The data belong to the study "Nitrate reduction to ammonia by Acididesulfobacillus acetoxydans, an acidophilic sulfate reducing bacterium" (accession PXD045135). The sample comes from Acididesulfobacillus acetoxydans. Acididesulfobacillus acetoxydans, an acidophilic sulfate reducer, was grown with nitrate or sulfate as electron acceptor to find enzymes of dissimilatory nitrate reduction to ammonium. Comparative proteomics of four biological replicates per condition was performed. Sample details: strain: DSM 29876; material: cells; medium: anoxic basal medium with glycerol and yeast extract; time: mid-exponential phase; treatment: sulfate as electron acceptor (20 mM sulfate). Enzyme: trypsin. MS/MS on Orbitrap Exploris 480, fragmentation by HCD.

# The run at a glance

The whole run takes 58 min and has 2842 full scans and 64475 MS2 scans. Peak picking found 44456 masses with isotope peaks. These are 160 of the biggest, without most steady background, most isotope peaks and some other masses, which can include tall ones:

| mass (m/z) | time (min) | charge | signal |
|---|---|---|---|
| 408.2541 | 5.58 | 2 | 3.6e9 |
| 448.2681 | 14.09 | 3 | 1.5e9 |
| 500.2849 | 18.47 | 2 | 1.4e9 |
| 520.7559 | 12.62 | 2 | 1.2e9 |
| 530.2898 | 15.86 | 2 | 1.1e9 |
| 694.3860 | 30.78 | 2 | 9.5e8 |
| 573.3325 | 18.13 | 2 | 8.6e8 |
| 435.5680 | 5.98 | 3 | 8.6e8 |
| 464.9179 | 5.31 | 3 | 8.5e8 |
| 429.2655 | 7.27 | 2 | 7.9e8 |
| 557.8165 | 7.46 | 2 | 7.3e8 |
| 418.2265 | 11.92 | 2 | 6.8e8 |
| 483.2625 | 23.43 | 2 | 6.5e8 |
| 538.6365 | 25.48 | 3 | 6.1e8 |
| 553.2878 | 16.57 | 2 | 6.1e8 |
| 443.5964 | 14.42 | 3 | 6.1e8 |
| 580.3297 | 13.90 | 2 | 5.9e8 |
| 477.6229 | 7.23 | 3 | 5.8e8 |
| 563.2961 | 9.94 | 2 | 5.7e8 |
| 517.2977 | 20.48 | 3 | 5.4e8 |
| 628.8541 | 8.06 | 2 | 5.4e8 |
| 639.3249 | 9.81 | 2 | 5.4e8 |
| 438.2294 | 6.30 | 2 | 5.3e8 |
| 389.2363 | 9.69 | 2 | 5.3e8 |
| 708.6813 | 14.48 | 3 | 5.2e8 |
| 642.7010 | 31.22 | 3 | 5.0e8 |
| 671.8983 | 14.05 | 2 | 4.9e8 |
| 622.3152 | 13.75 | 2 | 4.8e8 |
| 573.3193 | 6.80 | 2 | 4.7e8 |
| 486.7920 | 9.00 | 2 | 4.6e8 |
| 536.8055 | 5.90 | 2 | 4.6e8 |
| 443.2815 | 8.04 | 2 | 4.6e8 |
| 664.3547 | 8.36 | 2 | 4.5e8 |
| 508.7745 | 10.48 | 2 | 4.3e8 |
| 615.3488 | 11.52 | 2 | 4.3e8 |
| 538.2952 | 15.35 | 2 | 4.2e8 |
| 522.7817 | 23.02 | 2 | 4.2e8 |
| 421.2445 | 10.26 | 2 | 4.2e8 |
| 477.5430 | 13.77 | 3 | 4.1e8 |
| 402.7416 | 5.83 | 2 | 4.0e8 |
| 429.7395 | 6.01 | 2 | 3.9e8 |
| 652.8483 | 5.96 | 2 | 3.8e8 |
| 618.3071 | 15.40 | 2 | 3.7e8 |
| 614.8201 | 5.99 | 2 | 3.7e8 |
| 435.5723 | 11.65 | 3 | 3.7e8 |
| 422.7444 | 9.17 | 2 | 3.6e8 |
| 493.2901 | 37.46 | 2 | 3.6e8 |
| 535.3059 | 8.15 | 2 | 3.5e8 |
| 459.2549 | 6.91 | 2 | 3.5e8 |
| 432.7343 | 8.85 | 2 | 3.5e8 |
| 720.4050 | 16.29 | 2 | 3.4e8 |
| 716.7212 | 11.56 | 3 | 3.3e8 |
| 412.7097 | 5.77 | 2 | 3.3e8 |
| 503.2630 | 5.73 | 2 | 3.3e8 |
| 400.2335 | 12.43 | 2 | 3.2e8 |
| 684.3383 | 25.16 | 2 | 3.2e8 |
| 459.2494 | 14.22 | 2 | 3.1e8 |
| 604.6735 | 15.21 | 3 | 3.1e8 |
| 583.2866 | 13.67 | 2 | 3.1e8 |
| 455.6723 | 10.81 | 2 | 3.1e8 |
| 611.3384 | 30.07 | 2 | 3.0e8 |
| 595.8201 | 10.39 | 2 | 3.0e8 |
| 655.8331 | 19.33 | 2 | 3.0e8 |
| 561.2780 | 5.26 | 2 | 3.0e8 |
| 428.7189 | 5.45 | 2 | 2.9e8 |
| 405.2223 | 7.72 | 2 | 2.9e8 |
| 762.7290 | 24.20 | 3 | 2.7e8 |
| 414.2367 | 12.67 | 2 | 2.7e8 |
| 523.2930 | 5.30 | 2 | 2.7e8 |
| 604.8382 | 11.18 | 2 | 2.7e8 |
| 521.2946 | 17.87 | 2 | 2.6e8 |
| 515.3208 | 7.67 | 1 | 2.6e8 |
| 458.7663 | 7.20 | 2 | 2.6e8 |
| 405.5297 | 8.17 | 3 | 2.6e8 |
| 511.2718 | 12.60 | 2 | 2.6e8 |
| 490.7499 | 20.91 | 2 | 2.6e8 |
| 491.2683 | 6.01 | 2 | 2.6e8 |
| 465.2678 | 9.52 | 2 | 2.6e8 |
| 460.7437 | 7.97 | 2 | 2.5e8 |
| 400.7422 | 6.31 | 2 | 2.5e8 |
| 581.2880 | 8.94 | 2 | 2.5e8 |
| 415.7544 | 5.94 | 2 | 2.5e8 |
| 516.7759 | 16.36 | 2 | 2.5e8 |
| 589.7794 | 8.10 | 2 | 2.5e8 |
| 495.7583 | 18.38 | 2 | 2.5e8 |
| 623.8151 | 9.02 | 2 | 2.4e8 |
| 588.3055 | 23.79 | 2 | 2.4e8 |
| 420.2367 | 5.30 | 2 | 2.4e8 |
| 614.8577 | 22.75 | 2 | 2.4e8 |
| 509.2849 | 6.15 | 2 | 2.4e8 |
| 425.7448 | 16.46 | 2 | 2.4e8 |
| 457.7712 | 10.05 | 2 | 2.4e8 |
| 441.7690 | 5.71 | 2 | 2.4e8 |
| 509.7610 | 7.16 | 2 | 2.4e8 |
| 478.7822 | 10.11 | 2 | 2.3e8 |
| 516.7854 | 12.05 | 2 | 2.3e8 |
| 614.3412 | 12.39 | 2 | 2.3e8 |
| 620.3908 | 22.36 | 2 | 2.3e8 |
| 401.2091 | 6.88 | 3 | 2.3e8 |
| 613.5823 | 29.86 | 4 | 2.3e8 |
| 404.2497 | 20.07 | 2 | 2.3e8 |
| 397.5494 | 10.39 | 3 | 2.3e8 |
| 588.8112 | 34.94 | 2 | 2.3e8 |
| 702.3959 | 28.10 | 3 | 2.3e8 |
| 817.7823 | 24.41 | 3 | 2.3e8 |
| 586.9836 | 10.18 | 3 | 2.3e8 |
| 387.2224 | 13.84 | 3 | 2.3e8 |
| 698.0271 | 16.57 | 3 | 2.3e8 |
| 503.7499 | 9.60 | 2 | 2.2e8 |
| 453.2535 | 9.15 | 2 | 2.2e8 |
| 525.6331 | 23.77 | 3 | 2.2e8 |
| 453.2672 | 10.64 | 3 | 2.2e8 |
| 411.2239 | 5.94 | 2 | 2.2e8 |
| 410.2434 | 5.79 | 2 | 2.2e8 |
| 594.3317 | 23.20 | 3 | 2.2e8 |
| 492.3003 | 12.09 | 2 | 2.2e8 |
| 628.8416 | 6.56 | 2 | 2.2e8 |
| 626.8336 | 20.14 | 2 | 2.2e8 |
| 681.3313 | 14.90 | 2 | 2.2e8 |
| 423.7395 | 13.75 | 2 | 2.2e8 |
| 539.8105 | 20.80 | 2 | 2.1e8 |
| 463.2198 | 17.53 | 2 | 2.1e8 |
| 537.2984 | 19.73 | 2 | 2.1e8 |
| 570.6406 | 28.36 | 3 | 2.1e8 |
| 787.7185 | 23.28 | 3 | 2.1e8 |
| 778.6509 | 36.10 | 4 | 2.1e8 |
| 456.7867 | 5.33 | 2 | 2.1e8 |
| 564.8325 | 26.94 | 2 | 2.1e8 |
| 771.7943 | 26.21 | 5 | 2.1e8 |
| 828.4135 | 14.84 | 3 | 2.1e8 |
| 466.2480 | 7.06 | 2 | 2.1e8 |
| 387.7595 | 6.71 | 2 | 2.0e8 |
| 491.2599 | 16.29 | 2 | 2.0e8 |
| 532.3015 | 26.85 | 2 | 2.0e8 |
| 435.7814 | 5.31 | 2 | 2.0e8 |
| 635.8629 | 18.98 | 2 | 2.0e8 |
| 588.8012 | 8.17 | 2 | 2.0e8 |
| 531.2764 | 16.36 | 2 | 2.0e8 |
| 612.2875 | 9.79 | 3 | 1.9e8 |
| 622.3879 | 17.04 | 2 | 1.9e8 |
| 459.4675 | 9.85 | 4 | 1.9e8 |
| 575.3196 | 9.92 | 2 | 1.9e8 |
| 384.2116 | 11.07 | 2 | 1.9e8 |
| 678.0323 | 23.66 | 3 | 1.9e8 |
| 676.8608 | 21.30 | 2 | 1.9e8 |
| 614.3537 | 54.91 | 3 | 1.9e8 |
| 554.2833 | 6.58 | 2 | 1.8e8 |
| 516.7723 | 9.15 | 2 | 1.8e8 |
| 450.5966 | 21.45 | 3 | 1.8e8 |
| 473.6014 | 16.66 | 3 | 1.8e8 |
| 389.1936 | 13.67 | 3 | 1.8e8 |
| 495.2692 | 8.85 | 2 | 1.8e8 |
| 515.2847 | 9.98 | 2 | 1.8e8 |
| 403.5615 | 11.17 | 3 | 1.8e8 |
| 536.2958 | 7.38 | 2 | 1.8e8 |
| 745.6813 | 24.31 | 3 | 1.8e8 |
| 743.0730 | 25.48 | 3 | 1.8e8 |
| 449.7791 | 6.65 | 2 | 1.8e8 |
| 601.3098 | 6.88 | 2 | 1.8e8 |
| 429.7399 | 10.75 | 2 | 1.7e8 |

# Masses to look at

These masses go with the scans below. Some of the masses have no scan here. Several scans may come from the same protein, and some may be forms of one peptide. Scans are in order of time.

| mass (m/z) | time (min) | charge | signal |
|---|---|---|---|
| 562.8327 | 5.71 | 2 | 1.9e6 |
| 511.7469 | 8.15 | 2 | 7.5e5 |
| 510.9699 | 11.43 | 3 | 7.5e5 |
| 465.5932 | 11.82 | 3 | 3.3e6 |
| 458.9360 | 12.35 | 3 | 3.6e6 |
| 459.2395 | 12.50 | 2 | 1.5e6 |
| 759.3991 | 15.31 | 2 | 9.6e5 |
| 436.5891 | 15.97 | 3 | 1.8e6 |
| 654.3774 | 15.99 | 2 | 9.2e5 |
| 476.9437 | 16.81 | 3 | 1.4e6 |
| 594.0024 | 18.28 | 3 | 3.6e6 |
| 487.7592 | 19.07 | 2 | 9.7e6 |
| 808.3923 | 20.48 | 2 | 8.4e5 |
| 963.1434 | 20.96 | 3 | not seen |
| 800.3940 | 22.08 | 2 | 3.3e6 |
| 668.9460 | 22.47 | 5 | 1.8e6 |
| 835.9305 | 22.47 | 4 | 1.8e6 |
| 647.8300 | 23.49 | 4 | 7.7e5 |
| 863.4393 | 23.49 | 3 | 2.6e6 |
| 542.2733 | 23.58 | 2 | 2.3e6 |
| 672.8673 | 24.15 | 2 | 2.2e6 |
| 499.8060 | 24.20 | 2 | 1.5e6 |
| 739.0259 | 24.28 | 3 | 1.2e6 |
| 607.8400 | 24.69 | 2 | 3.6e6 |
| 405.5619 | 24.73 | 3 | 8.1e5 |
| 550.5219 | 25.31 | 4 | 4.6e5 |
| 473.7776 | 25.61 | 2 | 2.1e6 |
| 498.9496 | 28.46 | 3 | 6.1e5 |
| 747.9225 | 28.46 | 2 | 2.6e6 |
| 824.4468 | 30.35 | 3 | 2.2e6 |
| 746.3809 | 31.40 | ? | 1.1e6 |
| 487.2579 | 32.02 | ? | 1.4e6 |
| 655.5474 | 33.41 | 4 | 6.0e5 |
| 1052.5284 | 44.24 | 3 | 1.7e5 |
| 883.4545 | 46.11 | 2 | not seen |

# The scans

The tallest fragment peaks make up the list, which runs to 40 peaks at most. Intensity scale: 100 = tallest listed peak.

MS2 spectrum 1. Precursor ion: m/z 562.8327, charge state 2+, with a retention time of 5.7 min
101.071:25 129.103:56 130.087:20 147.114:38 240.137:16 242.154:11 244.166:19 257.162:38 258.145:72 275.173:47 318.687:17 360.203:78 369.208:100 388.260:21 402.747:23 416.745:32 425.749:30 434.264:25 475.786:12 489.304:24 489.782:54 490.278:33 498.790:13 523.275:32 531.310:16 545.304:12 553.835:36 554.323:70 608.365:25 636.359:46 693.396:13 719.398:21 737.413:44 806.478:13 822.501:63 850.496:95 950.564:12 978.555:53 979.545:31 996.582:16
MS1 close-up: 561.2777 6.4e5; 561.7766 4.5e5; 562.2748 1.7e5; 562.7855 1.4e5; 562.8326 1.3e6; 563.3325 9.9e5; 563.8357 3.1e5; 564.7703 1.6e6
Marked peaks:
147.114,y1 +K
275.173,y2 +Q
388.260,y3 +I
489.304,y4 +T
523.275,b4
636.359,b5 +L
318.687,b5 2+
737.413,b6 +T
369.208,b6 2+
850.496,b7 +I
425.749,b7 2+
978.555,b8 +Q
489.782,b8 2+
129.103,y1-H2O
130.087,y1-NH3
257.162,y2-H2O
258.145,y2-NH3
822.501,y7-H2O
950.564,y8-H2O
475.786,y8-H2O 2+
719.398,b6-H2O
360.203,b6-H2O 2+
416.745,b7-H2O 2+
608.365,a5
553.835,prec-H2O 2+
554.323,prec-NH3 2+
101.071,Q immonium
Rank 1: RQTHLTIQK (prob. 99%)
Protein: Leucine--tRNA ligase (leuS, A0A8S0VVF4)

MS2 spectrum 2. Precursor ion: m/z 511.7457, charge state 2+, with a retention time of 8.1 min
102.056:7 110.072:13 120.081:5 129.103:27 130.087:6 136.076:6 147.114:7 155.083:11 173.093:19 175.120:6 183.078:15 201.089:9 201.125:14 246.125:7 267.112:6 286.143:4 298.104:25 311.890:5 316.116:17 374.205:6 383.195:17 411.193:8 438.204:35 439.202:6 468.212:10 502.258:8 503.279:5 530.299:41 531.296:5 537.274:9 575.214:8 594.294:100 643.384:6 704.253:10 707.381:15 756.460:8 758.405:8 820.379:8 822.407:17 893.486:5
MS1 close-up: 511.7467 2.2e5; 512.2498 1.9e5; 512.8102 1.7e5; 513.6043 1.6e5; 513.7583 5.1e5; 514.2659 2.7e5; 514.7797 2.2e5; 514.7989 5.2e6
Marked peaks:
147.114,y1 +K
438.204,y4 +SM(ox)G
537.274,y5 +V
594.294,y6 +G
707.381,y7 +I
822.407,y8 +D
201.089,b2 +EA
316.116,b3 +D
129.103,y1-H2O
130.087,y1-NH3
374.205,y4-CH4SO
530.299,y6-CH4SO
643.384,y7-CH4SO
758.405,y8-CH4SO
183.078,b2-H2O
298.104,b3-H2O
411.193,b4-H2O
468.212,b5-H2O
102.056,a1
173.093,a2
286.143,internal DIG
Rank 1: EADIGVSM(ox)GK (prob. 99%)
Protein: P-type Ca(2+) transporter (DEACI_0138, A0A8S0W547)

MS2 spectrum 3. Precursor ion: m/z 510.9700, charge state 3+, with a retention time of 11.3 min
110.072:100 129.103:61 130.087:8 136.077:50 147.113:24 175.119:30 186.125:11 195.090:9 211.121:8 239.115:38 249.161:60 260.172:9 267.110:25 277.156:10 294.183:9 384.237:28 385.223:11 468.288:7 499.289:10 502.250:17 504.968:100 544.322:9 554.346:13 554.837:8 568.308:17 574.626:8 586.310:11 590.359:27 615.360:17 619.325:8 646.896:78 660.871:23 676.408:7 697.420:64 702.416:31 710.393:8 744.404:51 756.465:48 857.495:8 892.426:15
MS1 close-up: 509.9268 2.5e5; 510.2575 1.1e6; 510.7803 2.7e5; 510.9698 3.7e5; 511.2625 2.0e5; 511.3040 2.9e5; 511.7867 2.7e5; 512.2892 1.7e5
Marked peaks:
175.119,y1 +R
554.346,y5
384.237,y7 2+ +GR
554.837,y10 2+ +VLE
590.359,y11 2+ +A
646.896,y12 2+ +L
697.420,y13 2+ +T
239.115,b2 +HT
211.121,a2
504.968,prec-H2O 3+
110.072,H immonium
Rank 1: HTLAVLEGRPGPKR (prob. 99%)
Protein: Anthranilate phosphoribosyltransferase (trpD, A0A8S0WPN4)

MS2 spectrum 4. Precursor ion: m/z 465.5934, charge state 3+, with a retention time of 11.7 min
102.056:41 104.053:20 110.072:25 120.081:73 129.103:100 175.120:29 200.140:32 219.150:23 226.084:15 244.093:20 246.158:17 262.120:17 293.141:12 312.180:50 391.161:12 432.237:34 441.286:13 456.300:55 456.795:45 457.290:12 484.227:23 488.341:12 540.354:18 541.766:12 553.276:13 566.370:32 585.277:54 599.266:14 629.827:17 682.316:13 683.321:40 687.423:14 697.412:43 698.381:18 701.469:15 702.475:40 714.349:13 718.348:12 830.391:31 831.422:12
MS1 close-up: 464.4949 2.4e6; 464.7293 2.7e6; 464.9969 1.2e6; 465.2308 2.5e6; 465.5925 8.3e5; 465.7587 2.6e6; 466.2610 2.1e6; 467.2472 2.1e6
Marked peaks:
175.120,y1 +R
312.180,y2 +H
484.227,y4 +GD
585.277,y5 +T
293.141,y5 2+
566.370,b6
697.412,b7 +M
104.053,M immonium
110.072,H immonium
Rank 1: AGIKPVMITGDHR (prob. 99%)
Protein: P-type Ca(2+) transporter (DEACI_0138, A0A8S0W547)

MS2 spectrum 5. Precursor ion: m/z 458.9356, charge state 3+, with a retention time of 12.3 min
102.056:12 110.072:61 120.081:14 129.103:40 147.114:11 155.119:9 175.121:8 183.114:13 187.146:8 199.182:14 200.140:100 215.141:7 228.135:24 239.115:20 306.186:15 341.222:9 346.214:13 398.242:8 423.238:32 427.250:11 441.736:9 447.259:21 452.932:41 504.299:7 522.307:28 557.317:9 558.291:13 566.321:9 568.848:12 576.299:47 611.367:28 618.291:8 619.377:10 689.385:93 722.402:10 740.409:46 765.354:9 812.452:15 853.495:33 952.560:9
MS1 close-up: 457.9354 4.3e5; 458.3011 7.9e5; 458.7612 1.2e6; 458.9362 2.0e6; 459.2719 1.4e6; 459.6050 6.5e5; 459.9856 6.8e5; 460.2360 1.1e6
Against scan 3, this peptide measures about 156.10 Da lighter. The peaks in common include scan 3's b2. Shifted by that mass, divided by the ion's charge: scan 3's y5 to 398.242 (y4 here), y7 2+ to 306.186 (y6 2+ here), y12 2+ to 568.848 (y11 2+ here), y13 2+ to 619.377 (y12 2+ here).
Marked peaks:
147.114,y1 +K
398.242,y4 +PGP
611.367,y6 +GR
306.186,y6 2+
740.409,y7 +E
853.495,y8 +L
427.250,y8 2+
952.560,y9 +V
568.848,y11 2+ +LA
619.377,y12 2+ +T
239.115,b2 +HT
423.238,b4 +LA
522.307,b5 +V
566.321,b11 2+
129.103,y1-H2O
722.402,y7-H2O
504.299,b5-H2O
557.317,b11-H2O 2+
452.932,prec-H2O 3+
187.146,internal TL-CO
215.141,internal TL
102.056,E immonium
110.072,H immonium
Rank 1: HTLAVLEGRPGPK (prob. 99%)
Protein: Anthranilate phosphoribosyltransferase (trpD, A0A8S0WPN4)
Another precursor seems to contribute: NLLETAQK (2+), giving b2 228.135, b3 341.222, y3 346.214, y4 447.259, y5 576.299, y6 689.385

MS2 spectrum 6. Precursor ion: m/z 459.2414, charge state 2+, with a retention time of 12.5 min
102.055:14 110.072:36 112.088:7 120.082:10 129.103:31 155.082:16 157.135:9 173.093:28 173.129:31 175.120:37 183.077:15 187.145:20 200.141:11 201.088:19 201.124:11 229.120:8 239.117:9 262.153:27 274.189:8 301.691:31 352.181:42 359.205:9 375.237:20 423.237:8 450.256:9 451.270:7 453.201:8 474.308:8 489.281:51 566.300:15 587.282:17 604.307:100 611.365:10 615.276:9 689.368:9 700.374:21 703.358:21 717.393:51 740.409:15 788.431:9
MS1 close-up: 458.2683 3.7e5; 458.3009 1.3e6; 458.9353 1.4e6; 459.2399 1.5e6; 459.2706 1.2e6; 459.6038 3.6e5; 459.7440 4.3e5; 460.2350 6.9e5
Marked peaks:
175.120,y1 +R
262.153,y2 +S
375.237,y3 +L
489.281,y4 +N
604.307,y5 +D
717.393,y6 +L
788.431,y7 +A
201.088,b2 +EA
587.282,y5-NH3
183.077,b2-H2O
102.055,a1
173.093,a2
173.129,internal LS-CO
201.124,internal LS
229.120,internal LD
112.088,R-NH3 immonium
Rank 1: EALDNLSR (prob. 99%)
Protein: Anthranilate phosphoribosyltransferase (trpD, A0A8S0WPN4)

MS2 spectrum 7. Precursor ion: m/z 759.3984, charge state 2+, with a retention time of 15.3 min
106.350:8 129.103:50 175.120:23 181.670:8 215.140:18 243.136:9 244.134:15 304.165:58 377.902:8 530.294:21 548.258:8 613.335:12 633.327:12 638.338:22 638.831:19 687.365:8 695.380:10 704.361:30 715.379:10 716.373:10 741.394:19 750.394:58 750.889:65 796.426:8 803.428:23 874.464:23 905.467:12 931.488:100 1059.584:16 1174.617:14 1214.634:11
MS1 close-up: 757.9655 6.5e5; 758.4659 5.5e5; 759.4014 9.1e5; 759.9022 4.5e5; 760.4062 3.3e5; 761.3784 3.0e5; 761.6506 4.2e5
Marked peaks:
175.120,y1 +R
304.165,y2 +E
633.327,y5 +LTD
704.361,y6 +A
803.428,y7 +V
874.464,y8 +A
931.488,y9 +G
1059.584,y10 +K
530.294,y10 2+
1174.617,y11 +D
638.338,y12 2+ +T
243.136,b2 +EL
715.379,b7
1214.634,b12
796.426,b8-H2O
215.140,a2
750.394,prec-H2O 2+
750.889,prec-NH3 2+
Rank 1: ELTDKGAVALTDER (prob. 99%)
Protein: P-type Ca(2+) transporter (DEACI_0138, A0A8S0W547)

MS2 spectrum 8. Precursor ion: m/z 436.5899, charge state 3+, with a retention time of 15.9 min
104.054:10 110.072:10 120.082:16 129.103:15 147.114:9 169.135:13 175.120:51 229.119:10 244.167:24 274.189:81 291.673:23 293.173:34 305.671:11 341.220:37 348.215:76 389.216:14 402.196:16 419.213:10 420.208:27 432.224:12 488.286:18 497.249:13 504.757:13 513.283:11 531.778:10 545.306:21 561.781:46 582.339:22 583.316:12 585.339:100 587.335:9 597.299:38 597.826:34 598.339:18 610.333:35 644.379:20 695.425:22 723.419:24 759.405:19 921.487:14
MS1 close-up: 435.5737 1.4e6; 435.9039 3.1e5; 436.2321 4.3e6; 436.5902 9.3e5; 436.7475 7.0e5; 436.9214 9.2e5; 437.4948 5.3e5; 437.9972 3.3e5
Marked peaks:
175.120,y1 +R
274.189,y2 +V
389.216,y3 +D
488.286,y4 +V
585.339,y5 +P
293.173,y5 2+
513.283,b5
610.333,b6 +P
305.671,b6 2+
723.419,b7 +I
582.339,a6
695.425,a7
Rank 1: IGGREPIPVDVR (prob. 99%)
Protein: RNA polymerase sigma factor 54 interaction domain protein (DEACI_0392, A0A8S0Y1P5)
Another precursor seems to contribute: LDVLEQR (2+), giving b2 229.119, y3 432.224, y4 545.306, y5 644.379, y6 759.405

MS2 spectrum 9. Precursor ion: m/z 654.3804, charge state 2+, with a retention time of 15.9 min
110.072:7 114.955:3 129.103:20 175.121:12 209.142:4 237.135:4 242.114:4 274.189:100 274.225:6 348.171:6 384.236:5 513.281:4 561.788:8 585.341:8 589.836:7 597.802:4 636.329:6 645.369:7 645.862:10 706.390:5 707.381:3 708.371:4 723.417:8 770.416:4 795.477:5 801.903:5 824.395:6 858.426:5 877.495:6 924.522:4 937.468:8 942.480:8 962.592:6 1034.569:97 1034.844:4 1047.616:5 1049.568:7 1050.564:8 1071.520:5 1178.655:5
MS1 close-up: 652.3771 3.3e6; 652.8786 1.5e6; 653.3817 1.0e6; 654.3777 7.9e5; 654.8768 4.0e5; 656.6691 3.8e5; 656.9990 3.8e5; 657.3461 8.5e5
The same neutral mass as scan 8, at another charge and at about the same time. Shared peaks include that scan's b5, b7, y1, y2 and y5.
Marked peaks:
175.121,y1 +R
274.189,y2 +V
585.341,y5 +PVD
795.477,y7 +PI
924.522,y8 +E
384.236,b4
513.281,b5 +E
723.417,b7 +PI
1034.569,b10 +PVD
706.390,b7-NH3
645.369,prec-H2O 2+
645.862,prec-NH3 2+
Rank 1: IGGREPIPVDVR (prob. 90%)
Protein: RNA polymerase sigma factor 54 interaction domain protein (DEACI_0392, A0A8S0Y1P5)

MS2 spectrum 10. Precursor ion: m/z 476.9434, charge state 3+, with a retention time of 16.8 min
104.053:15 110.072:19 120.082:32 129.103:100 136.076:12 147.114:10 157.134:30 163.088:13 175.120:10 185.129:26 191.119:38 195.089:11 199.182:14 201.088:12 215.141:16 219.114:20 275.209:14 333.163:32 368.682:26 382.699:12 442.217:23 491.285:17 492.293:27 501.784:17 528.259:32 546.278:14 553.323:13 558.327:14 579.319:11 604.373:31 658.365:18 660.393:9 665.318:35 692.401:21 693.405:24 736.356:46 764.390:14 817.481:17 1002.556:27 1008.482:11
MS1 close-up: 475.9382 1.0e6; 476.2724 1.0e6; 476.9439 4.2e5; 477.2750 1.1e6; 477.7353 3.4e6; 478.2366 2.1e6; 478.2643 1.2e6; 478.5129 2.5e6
Marked peaks:
147.114,y1 +K
275.209,y2 +K
491.285,y4 +SE
604.373,y5 +L
817.481,y7 +NV
1002.556,y9 +GQ
501.784,y9 2+
558.327,y10 2+ +I
658.365,y12 2+ +AE
185.129,b2 +LA
129.103,y1-H2O
157.134,a2
Rank 1: LAEIGQNVLSEKK (prob. 99%)
Protein: P-type Ca(2+) transporter (DEACI_0138, A0A8S0W547)

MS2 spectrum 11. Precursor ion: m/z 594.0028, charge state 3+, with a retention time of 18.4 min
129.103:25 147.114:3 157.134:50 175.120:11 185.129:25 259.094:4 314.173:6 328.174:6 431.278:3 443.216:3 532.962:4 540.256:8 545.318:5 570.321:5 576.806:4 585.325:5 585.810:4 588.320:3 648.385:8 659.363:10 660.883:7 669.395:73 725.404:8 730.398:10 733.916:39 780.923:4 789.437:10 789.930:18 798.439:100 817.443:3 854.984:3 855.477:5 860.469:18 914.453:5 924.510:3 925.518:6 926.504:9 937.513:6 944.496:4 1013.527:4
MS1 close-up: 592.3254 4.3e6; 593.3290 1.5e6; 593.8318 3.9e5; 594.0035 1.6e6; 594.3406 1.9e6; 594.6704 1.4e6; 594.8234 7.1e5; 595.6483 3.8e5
Marked peaks:
175.120,y1 +R
924.510,y8
789.930,y14 2+
585.325,b5
855.477,b8 +GGR
780.923,y14-H2O 2+
925.518,y8 isotope
Rank 1: TVDRIGGREPIPVDVR with an M+1 precursor (prob. 40%) / TTTIRRYTQTLNPSK (prob. 10%)
The fragments do not clearly separate these candidates.
Protein: RNA polymerase sigma factor 54 interaction domain protein (DEACI_0392, A0A8S0Y1P5), if the peptide is right

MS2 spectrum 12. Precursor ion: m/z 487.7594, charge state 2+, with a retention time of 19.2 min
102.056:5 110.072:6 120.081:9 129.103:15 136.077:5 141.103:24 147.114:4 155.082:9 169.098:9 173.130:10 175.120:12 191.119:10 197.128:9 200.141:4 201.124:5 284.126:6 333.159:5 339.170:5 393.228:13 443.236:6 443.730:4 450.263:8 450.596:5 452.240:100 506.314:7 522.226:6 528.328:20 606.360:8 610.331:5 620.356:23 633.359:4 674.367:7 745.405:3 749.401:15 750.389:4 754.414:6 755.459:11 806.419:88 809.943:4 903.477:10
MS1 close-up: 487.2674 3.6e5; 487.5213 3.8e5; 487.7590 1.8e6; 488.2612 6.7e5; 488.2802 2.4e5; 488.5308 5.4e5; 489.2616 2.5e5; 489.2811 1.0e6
Marked peaks:
175.120,y1 +R
393.228,y3 +FA
506.314,y4 +I
620.356,y5 +N
749.401,y6 +E
806.419,y7 +G
903.477,y8 +P
452.240,y8 2+
169.098,b2 +AP
443.236,y8-H2O 2+
443.730,y8-NH3 2+
141.103,a2
155.082,internal PG
284.126,internal PGE
102.056,E immonium
120.081,F immonium
Rank 1: APGENIFAR (prob. 99%)
Protein: P-type Ca(2+) transporter (DEACI_0138, A0A8S0W547)

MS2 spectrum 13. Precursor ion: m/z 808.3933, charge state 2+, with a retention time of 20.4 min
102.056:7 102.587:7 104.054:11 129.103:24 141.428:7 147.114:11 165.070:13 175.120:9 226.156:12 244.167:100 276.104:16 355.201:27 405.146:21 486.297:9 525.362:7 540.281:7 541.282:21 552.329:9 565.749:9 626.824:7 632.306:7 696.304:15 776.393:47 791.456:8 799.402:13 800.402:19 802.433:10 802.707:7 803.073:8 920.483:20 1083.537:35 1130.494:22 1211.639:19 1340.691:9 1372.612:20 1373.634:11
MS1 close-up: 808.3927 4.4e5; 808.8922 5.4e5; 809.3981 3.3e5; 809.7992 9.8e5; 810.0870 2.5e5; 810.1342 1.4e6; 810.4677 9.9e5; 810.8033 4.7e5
Marked peaks:
147.114,y1 +K
244.167,y2 +P
486.297,y4 +IE
920.483,y8
1083.537,y9 +Y
1211.639,y10 +K
1340.691,y11 +E
276.104,b2 +M(ox)Q
405.146,b3 +E
696.304,b5 +KY
1130.494,b9
565.749,b9 2+
1372.612,b11 +IE
129.103,y1-H2O
226.156,y2-H2O
355.201,y3-H2O
632.306,b5-CH4SO
776.393,prec-CH4SO 2+
799.402,prec-H2O 2+
102.056,E immonium
104.054,M immonium
Rank 1: M(ox)QEKYSFAEIEPK (prob. 99%)
Protein: Leucine--tRNA ligase (leuS, A0A8S0VVF4)

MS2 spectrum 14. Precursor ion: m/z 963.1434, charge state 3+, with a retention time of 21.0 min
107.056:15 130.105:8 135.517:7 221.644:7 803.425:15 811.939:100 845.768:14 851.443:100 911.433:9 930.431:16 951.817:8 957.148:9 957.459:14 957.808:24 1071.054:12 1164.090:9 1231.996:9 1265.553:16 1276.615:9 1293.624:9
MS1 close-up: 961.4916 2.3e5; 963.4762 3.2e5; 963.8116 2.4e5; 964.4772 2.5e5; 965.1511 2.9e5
Marked peaks:
811.939,y13 2+
1071.054,y18 2+
1164.090,y20 2+ +GE
1265.553,b12
803.425,y13-NH3 2+
957.148,prec-H2O 3+
957.459,prec-NH3 3+
Rank 1: GYDPKGEFQGADPEQEREPLREALR (prob. 60%)
Protein: P-type Ca(2+) transporter (DEACI_0138, A0A8S0W547), if the peptide is right

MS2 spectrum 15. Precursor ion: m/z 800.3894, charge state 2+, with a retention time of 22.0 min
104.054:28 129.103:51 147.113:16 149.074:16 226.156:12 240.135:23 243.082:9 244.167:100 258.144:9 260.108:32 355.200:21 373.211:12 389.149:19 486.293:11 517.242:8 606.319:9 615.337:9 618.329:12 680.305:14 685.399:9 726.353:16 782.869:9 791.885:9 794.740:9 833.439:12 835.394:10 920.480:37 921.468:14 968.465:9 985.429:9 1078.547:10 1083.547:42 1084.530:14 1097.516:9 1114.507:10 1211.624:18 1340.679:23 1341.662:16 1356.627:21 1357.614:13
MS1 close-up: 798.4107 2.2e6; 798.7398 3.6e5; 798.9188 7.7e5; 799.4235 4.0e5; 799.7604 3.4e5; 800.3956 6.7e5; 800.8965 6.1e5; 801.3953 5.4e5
Relative to scan 13, this peptide measures about 16.01 Da lighter. Shared peaks include that scan's y1, y2, y4, y8, y9, y10 and y11. Shifted by that mass: scan 13's b5 to 680.305, b9 to 1114.507, b11 to 1356.627.
Marked peaks:
147.113,y1 +K
244.167,y2 +P
373.211,y3 +E
486.293,y4 +I
615.337,y5 +E
833.439,y7 +FA
920.480,y8 +S
1083.547,y9 +Y
1211.624,y10 +K
606.319,y10 2+
1340.679,y11 +E
260.108,b2 +MQ
389.149,b3 +E
517.242,b4 +K
680.305,b5 +Y
985.429,b8 +SFA
1114.507,b9 +E
1356.627,b11 +IE
129.103,y1-H2O
226.156,y2-H2O
355.200,y3-H2O
726.353,y12-NH3 2+
243.082,b2-NH3
791.885,prec-NH3 2+
240.135,internal EK-H2O
258.144,internal EK
104.054,M immonium
Rank 1: MQEKYSFAEIEPK (prob. 90%)
Protein: Leucine--tRNA ligase (leuS, A0A8S0VVF4)

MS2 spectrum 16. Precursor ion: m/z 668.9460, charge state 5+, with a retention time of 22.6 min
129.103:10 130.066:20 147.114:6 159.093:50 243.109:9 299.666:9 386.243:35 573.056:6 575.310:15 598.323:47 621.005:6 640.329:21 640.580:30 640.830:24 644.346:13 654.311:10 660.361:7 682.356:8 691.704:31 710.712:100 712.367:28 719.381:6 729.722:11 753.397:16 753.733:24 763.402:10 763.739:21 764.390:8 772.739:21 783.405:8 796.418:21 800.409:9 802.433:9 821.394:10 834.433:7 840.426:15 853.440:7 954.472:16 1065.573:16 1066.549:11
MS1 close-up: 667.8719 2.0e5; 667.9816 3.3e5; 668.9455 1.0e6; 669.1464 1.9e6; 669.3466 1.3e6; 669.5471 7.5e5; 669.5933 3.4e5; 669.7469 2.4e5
Marked peaks:
147.114,y1 +K
386.243,y4 +PAA
598.323,y6 +PD
299.666,y6 2+
712.367,y7 +N
783.405,y8 +A
840.426,y9 +G
954.472,y10 +N
575.310,b10 2+
644.346,b18 3+
691.704,b20 3+ +AA
1065.573,b21 2+ +G
710.712,b21 3+
772.739,b22 3+ +W
796.418,b23 3+ +A
834.433,b24 3+ +N
853.440,b25 3+ +G
129.103,y1-H2O
243.109,internal ANG
159.093,W immonium
Rank 1: EVRPDRLAPDGRTEPVAAAAGWANGANPDPAAK (prob. 90%)
Protein: Leucine--tRNA ligase (leuS, A0A8S0VVF4)

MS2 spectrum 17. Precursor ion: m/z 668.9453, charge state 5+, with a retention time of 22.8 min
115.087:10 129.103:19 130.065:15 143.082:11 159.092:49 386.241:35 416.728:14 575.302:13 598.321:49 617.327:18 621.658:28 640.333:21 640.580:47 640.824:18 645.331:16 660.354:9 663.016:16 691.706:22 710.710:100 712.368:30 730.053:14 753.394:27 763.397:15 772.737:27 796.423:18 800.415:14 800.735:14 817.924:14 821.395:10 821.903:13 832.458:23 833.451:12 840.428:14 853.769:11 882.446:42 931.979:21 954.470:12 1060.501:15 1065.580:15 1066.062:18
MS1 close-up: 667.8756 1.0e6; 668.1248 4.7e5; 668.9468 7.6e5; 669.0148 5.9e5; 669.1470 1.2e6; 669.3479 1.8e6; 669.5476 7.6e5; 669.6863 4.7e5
The same precursor as scan 16 and at about the same time. The peaks in common include that scan's b21 3+, b22 3+, b23 3+, y4, y6, y7, y9 and y10.
Marked peaks:
386.241,y4
598.321,y6 +PD
712.368,y7 +N
840.428,y9 +GA
954.470,y10 +N
753.394,b6
575.302,b10 2+
691.706,b20 3+
710.710,b21 3+ +G
772.737,b22 3+ +W
796.423,b23 3+ +A
129.103,y1-H2O
115.087,internal AA-CO
143.082,internal AA
159.092,W immonium
Rank 1: EVRPDRLAPDGRTEPVAAAAGWANGANPDPAAK (prob. 90%)
Protein: Leucine--tRNA ligase (leuS, A0A8S0VVF4)

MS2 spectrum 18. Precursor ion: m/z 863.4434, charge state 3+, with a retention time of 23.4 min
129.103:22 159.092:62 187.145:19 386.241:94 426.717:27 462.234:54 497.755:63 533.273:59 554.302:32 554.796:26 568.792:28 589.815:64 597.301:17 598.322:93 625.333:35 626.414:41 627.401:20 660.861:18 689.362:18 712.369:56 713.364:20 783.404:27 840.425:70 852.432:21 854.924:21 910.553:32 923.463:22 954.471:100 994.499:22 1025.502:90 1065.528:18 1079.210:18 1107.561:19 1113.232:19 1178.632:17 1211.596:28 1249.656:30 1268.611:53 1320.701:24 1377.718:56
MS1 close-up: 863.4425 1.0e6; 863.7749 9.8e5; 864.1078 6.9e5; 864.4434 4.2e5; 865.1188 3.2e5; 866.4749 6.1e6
Relative to scan 17, this peptide measures about 752.38 Da lighter. Shared peaks include that scan's y4, y6, y7 and y10.
Marked peaks:
386.241,y4
598.322,y6 +PD
712.369,y7 +N
783.404,y8 +A
954.471,y10 +NG
1025.502,y11 +A
1211.596,y12 +W
1268.611,y13 +G
840.425,b8
554.302,b11 2+ +PVA
1178.632,b12 +A
589.815,b12 2+
1249.656,b13 +A
625.333,b13 2+
1320.701,b14 +A
660.861,b14 2+
1377.718,b15 +G
689.362,b15 2+
129.103,y1-H2O
597.301,y12-H2O 2+
159.092,W immonium
Rank 1: LAPDGRTEPVAAAAGWANGANPDPAAK (prob. 90%)
Protein: Leucine--tRNA ligase (leuS, A0A8S0VVF4)

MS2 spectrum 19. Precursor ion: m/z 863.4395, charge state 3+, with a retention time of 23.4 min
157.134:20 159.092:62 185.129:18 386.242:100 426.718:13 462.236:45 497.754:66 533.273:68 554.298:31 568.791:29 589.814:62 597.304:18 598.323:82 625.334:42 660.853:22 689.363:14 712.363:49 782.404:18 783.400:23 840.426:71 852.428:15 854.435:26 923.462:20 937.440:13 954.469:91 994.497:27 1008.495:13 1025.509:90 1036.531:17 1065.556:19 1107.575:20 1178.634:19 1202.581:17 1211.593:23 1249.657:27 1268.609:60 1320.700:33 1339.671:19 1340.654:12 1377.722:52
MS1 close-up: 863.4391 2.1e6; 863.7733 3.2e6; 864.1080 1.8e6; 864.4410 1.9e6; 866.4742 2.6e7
The same precursor as scan 18 and at about the same time. Shared peaks include that scan's y4, y6, y7, y8, y10, y11, y12 and y13.
Marked peaks:
386.242,y4
598.323,y6 +PD
712.363,y7 +N
783.400,y8 +A
954.469,y10 +NG
1025.509,y11 +A
1211.593,y12 +W
1268.609,y13 +G
1202.581,y25 2+
185.129,b2 +LA
840.426,b8
1107.575,b11 +PVA
554.298,b11 2+
1178.634,b12 +A
589.814,b12 2+
1249.657,b13 +A
625.334,b13 2+
1320.700,b14 +A
660.853,b14 2+
1377.722,b15 +G
689.363,b15 2+
782.404,b16 2+ +W
937.440,y10-NH3
157.134,a2
159.092,W immonium
Rank 1: LAPDGRTEPVAAAAGWANGANPDPAAK (prob. 99%)
Protein: Leucine--tRNA ligase (leuS, A0A8S0VVF4)

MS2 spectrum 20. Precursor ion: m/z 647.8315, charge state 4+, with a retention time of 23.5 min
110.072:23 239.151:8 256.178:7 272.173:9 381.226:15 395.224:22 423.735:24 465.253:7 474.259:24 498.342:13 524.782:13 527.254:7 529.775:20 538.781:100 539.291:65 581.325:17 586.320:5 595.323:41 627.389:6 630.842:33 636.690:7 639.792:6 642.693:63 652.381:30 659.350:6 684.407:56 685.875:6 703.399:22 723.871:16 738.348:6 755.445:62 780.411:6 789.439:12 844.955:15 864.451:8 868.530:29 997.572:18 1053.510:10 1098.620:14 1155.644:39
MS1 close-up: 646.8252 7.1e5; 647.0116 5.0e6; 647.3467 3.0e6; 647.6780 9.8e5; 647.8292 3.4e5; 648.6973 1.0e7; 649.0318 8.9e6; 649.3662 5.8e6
Marked peaks: -
Rank 1: LAPDGRTEPVAAAAGWANGANPDPAAK (prob. 45%) / PILLTFDDGYADNYYAAWPILR with an M+1 precursor (prob. 20%)
The fragments do not clearly separate these candidates.
Protein: Leucine--tRNA ligase (leuS, A0A8S0VVF4), if the peptide is right
Another precursor seems to contribute: VRPADLHGTEIAGEIIPR (3+), giving b2 256.178, y2 272.173, y4 498.342, b5 539.291, b6 652.381, y6 684.407, y7 755.445, b7 789.439, y8 868.530, y9 997.572, y10 1098.620, y11 1155.644

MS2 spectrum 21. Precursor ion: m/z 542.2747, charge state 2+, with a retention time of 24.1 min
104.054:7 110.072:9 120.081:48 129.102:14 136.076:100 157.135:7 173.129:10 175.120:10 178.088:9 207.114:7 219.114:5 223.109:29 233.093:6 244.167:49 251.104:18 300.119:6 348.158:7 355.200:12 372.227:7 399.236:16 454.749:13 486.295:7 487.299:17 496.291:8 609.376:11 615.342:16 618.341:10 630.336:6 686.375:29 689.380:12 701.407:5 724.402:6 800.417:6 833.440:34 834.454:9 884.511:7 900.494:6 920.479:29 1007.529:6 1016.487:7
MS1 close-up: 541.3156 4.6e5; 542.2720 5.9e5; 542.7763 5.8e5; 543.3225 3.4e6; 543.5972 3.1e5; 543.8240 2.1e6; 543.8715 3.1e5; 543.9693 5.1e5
Relative to scan 15, this peptide measures about 516.23 Da lighter. The peaks in common include that scan's y2, y4, y5, y7 and y8.
Marked peaks:
244.167,y2 +PK
486.295,y4 +IE
615.342,y5 +E
686.375,y6 +A
833.440,y7 +F
920.479,y8 +S
251.104,b2 +YS
129.102,y1-H2O
355.200,y3-H2O
233.093,b2-H2O
223.109,a2
219.114,internal FA
348.158,internal FAE
120.081,F immonium
136.076,Y immonium
Rank 1: YSFAEIEPK (prob. 99%)
Protein: Leucine--tRNA ligase (leuS, A0A8S0VVF4)

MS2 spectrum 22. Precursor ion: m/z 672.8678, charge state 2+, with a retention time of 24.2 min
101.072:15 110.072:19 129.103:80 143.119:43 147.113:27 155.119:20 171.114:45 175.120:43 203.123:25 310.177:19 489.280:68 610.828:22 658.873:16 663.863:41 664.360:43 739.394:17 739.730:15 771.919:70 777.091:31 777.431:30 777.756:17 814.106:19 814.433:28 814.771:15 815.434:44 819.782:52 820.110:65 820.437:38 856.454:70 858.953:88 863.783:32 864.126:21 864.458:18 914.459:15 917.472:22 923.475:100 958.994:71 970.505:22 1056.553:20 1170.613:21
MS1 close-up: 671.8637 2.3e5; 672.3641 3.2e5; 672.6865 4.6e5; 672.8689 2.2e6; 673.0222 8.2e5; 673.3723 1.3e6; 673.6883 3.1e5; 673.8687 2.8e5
Marked peaks:
175.120,y1 +R
489.280,y4 +NLS
917.472,y8
856.454,b8
970.505,b9 +N
1170.613,b11 +LS
1056.553,y9-NH3
663.863,prec-H2O 2+
664.360,prec-NH3 2+
Rank 1: SAIREALDNLSR (prob. 90%)
Protein: Anthranilate phosphoribosyltransferase (trpD, A0A8S0WPN4)

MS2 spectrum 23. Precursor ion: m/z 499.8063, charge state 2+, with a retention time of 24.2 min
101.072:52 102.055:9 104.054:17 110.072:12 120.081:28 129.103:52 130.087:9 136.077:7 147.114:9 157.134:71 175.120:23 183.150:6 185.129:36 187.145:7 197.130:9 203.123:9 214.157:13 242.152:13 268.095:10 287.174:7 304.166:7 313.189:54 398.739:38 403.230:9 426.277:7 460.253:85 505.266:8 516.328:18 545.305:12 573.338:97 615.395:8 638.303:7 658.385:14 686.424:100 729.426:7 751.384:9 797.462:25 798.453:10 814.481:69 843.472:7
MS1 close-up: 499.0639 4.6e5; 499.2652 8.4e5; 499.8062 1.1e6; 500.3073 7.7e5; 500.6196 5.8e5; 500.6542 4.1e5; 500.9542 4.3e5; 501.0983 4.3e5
Marked peaks:
175.120,y1 +R
304.166,y2 +E
403.230,y3 +V
460.253,y4 +G
573.338,y5 +L
287.174,y5 2+
686.424,y6 +I
814.481,y7 +Q
185.129,b2 +AL
313.189,b3 +Q
426.277,b4 +I
797.462,y7-NH3
398.739,y7-H2O 2+
157.134,a2
214.157,internal LQ-CO
242.152,internal LQ
101.072,Q immonium
102.055,E immonium
Rank 1: ALQILGVER (prob. 99%)
Protein: Anthranilate phosphoribosyltransferase (trpD, A0A8S0WPN4)

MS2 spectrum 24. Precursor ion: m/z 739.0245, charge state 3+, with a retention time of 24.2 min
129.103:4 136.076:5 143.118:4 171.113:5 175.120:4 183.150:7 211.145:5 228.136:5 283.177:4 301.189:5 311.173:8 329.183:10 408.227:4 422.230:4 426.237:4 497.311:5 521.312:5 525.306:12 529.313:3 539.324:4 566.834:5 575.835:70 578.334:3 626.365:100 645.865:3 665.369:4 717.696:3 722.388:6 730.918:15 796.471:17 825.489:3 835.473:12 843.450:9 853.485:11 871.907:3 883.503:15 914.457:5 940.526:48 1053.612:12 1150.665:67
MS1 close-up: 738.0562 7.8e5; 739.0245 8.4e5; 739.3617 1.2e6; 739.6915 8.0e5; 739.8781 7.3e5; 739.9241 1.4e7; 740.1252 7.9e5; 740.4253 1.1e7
Marked peaks:
175.120,y1 +R
843.450,y6
422.230,y6 2+
136.076,Y immonium
Rank 1: M(ox)QEKYSFAEIEPKWQER (prob. 60%)
Protein: Leucine--tRNA ligase (leuS, A0A8S0VVF4), if the peptide is right
Another precursor seems to contribute: IGGTPLGSGIPGPVTR (2+), giving b2 171.113, b3 228.136, b4 329.183, b5 426.237, y5 529.313, y6 626.365, y8 796.471, y9 883.503, y10 940.526, y11 1053.612, y12 1150.665

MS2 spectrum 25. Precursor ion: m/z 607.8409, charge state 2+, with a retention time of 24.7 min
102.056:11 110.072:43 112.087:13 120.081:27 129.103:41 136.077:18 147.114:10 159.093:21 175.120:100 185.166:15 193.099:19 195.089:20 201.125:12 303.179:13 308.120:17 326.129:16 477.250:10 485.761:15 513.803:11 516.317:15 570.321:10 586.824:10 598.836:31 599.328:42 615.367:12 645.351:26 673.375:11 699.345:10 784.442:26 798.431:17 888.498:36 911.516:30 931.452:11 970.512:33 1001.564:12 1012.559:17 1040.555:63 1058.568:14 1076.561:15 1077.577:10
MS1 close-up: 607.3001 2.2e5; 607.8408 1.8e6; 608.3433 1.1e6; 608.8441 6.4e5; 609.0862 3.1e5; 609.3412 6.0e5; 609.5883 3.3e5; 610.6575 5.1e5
Marked peaks:
175.120,y1 +R
516.317,y4 +VLE
570.321,b5
798.431,b7 +EV
911.516,b8 +L
1040.555,b9 +E
784.442,y6-NH3
970.512,y7-NH3
485.761,y7-NH3 2+
1012.559,a9
598.836,prec-H2O 2+
599.328,prec-NH3 2+
102.056,E immonium
112.087,R-NH3 immonium
159.093,W immonium
Rank 1: GGIWREVLER (prob. 99%)
Protein: P-type Ca(2+) transporter (DEACI_0138, A0A8S0W547)
Another precursor seems to contribute: HGMPLFLDGAR (2+), giving b2 195.089, y3 303.179, b3 326.129, y8 888.498, y10 1076.561

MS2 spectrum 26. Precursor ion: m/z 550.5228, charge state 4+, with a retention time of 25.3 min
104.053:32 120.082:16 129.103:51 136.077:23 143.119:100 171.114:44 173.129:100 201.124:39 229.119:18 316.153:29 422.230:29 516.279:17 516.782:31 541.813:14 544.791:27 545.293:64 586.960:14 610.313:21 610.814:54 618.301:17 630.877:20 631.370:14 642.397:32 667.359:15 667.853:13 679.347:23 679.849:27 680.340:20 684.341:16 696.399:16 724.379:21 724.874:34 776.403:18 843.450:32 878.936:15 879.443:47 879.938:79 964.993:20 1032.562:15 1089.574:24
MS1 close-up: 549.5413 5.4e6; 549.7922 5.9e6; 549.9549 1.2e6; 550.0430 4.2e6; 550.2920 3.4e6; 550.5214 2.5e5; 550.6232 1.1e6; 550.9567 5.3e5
Marked peaks:
618.301,y4
843.450,y6 +PK
422.230,y6 2+
104.053,M immonium
120.082,F immonium
136.077,Y immonium
Rank 1: MQEKYSFAEIEPKWQER (prob. 60%)
Protein: Leucine--tRNA ligase (leuS, A0A8S0VVF4), if the peptide is right

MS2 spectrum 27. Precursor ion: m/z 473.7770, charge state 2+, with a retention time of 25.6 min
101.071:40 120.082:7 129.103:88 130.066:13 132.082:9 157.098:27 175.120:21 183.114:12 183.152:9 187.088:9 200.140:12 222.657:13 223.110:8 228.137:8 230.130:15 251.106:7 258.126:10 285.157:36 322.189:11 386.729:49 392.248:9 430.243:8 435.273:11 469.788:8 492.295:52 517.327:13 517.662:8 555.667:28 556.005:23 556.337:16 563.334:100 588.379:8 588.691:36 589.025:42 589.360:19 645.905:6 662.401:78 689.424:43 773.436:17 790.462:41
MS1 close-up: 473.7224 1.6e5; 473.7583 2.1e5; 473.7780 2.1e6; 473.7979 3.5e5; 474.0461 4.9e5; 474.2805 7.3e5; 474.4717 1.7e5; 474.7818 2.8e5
Marked peaks:
175.120,y1 +R
322.189,y2 +F
435.273,y3 +L
492.295,y4 +G
563.334,y5 +A
662.401,y6 +V
790.462,y7 +Q
157.098,b2 +GV
285.157,b3 +Q
773.436,y7-NH3
129.103,a2
200.140,internal VQ-CO
228.137,internal VQ
101.071,Q immonium
120.082,F immonium
Rank 1: GVQVAGLFR (prob. 90%)
Protein: P-type Ca(2+) transporter (DEACI_0138, A0A8S0W547)

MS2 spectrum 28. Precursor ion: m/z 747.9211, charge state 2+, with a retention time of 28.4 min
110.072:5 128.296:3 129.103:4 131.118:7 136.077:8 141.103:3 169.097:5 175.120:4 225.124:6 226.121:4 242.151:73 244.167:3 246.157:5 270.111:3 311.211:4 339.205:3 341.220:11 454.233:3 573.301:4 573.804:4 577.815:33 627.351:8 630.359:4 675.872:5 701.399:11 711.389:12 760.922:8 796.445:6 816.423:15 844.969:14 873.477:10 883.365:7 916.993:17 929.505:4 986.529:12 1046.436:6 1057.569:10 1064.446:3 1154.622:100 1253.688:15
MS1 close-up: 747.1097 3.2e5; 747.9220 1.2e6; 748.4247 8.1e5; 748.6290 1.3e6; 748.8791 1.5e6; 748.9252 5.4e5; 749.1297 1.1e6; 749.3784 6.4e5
Marked peaks:
175.120,y1 +R
246.157,y2 +A
630.359,y6
701.399,y7 +A
816.423,y8 +D
929.505,y9 +I
986.529,y10 +G
1057.569,y11 +A
1154.622,y12 +P
577.815,y12 2+
1253.688,y13 +V
627.351,y13 2+
242.151,b2 +IQ
341.220,b3 +V
225.124,b2-NH3
141.103,internal PA-CO
169.097,internal PA
226.121,internal PAG
339.205,internal PAGI
454.233,internal PAGID
Rank 1: IQVPAGIDAAALEAR (prob. 99%)
Protein: Leucine--tRNA ligase (leuS, A0A8S0VVF4)

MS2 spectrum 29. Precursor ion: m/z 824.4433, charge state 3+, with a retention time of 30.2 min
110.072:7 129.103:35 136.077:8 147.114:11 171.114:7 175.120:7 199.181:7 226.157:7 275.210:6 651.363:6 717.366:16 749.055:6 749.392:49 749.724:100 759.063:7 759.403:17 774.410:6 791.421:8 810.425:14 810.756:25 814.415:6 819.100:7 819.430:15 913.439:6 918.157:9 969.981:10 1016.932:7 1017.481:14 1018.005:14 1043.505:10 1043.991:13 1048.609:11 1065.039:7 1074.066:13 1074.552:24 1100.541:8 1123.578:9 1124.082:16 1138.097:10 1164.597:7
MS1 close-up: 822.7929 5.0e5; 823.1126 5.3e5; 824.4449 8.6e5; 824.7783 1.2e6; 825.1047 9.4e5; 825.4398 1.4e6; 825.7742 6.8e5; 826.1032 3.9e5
Marked peaks: -
Rank 1: unassigned

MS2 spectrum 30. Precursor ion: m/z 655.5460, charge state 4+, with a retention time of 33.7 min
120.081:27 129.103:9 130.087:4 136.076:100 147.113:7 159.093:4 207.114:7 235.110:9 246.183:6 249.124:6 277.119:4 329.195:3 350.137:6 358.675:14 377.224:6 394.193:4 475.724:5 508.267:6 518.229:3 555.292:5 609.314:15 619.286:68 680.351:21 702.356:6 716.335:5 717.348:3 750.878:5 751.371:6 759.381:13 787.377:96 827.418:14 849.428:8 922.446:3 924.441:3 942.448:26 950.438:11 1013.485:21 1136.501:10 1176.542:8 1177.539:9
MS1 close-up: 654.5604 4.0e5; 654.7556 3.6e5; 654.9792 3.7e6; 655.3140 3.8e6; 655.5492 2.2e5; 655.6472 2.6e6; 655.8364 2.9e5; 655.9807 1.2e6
Marked peaks: -
Rank 1: none found
Seems to contain ions of: RFEADPAYADFATMMVK (3+), giving y1 147.113, y2 246.183, y3 377.224, y5 609.314, b5 619.286, y6 680.351, b6 716.335, b7 787.377, y7 827.418, y8 942.448, b8 950.438, y9 1013.485, b10 1136.501, y10 1176.542

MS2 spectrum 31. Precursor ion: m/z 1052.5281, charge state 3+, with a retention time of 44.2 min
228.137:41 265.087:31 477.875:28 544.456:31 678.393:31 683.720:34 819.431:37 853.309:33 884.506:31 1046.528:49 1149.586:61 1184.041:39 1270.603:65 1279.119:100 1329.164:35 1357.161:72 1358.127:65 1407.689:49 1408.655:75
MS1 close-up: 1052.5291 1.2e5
Marked peaks:
819.431,y14 2+
1279.119,y22 2+
1357.161,y24 2+ +GV
1407.689,y25 2+ +T
228.137,b3 +AGV
1270.603,y22-NH3 2+
1046.528,prec-NH3 3+
Rank 1: AGVLTGVQMDTLTDDELTDRVMDVAVYAR with an M+1 precursor (prob. 60%)
Protein: P-type Ca(2+) transporter (DEACI_0138, A0A8S0W547), if the peptide is right

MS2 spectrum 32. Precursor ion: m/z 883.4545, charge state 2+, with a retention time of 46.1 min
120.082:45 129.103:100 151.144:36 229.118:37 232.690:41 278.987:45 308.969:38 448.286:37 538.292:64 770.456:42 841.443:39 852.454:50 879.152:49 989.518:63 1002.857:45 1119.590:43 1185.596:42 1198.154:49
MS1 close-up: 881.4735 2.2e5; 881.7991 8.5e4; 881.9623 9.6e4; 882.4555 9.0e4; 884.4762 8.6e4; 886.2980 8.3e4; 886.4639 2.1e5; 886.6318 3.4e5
Marked peaks:
229.118,b2 +EV
852.454,b8
1185.596,b10 +WF
120.082,F immonium
Rank 1: EVEPGLVQWFKDYR (prob. 60%)
Protein: RNA polymerase sigma factor 54 interaction domain protein (DEACI_0392, A0A8S0Y1P5), if the peptide is right

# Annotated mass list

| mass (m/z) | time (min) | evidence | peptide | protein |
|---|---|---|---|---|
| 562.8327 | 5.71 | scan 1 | RQTHLTIQK | leuS |
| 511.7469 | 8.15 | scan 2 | EADIGVSM(ox)GK | P-type Ca(2+) transporter (A0A8S0W547) |
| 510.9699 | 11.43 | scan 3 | HTLAVLEGRPGPKR | trpD |
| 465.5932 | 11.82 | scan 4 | AGIKPVMITGDHR | P-type Ca(2+) transporter (A0A8S0W547) |
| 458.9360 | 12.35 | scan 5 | HTLAVLEGRPGPK | trpD |
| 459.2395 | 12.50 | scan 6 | EALDNLSR | trpD |
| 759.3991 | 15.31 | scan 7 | ELTDKGAVALTDER | P-type Ca(2+) transporter (A0A8S0W547) |
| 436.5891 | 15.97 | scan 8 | IGGREPIPVDVR | RNA polymerase sigma factor 54 interaction domain protein (A0A8S0Y1P5) |
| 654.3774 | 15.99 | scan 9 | IGGREPIPVDVR | RNA polymerase sigma factor 54 interaction domain protein (A0A8S0Y1P5) |
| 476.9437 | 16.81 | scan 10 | LAEIGQNVLSEKK | P-type Ca(2+) transporter (A0A8S0W547) |
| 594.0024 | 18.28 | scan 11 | TVDRIGGREPIPVDVR with an M+1 precursor (only a guess) | RNA polymerase sigma factor 54 interaction domain protein (A0A8S0Y1P5), if the peptide is right |
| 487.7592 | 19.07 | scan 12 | APGENIFAR | P-type Ca(2+) transporter (A0A8S0W547) |
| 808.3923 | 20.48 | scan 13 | M(ox)QEKYSFAEIEPK | leuS |
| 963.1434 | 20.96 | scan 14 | GYDPKGEFQGADPEQEREPLREALR (uncertain) | P-type Ca(2+) transporter (A0A8S0W547), if the peptide is right |
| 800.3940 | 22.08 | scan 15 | MQEKYSFAEIEPK | leuS |
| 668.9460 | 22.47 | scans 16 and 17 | EVRPDRLAPDGRTEPVAAAAGWANGANPDPAAK | leuS |
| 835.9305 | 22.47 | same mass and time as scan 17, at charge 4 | EVRPDRLAPDGRTEPVAAAAGWANGANPDPAAK | leuS |
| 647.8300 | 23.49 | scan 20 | LAPDGRTEPVAAAAGWANGANPDPAAK (only a guess) | leuS, if the peptide is right |
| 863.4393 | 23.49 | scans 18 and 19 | LAPDGRTEPVAAAAGWANGANPDPAAK | leuS |
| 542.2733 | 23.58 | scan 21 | YSFAEIEPK | leuS |
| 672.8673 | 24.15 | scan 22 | SAIREALDNLSR | trpD |
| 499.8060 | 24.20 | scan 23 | ALQILGVER | trpD |
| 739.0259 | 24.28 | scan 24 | M(ox)QEKYSFAEIEPKWQER (uncertain) | leuS, if the peptide is right |
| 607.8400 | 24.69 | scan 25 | GGIWREVLER | P-type Ca(2+) transporter (A0A8S0W547) |
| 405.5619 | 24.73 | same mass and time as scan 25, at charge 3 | GGIWREVLER | P-type Ca(2+) transporter (A0A8S0W547) |
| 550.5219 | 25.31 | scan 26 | MQEKYSFAEIEPKWQER (uncertain) | leuS, if the peptide is right |
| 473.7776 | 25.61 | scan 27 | GVQVAGLFR | P-type Ca(2+) transporter (A0A8S0W547) |
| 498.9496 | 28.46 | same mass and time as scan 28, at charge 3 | IQVPAGIDAAALEAR | leuS |
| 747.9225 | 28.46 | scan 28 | IQVPAGIDAAALEAR | leuS |
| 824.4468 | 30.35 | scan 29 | unlabelled | - |
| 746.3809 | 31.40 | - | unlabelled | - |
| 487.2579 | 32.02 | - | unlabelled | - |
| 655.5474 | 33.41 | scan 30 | unlabelled | - |
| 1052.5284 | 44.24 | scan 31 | AGVLTGVQMDTLTDDELTDRVMDVAVYAR with an M+1 precursor (uncertain) | P-type Ca(2+) transporter (A0A8S0W547), if the peptide is right |
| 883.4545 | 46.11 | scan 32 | EVEPGLVQWFKDYR (uncertain) | RNA polymerase sigma factor 54 interaction domain protein (A0A8S0Y1P5), if the peptide is right |

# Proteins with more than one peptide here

- Scans 1, 13, 15, 16, 17, 18, 19, 21 and 28: 6 peptides of Leucine--tRNA ligase (leuS, A0A8S0VVF4). These scans cover residues 1-13, 663-695, 699-707 and 810-824 of its 856 residues. Scans 20, 24 and 26 may belong here too.
- Scans 2, 4, 7, 10, 12, 25 and 27: 7 peptides of P-type Ca(2+) transporter (DEACI_0138, A0A8S0W547). These scans cover residues 54-66, 414-422, 448-457, 502-515, 580-592, 673-682 and 784-792 of its 930 residues. Scans 14 and 31 may belong here too.
- Scans 3, 5, 6, 22 and 23: 5 peptides of Anthranilate phosphoribosyltransferase (trpD, A0A8S0WPN4). These scans cover residues 2-13, 207-215 and 275-288 of its 341 residues.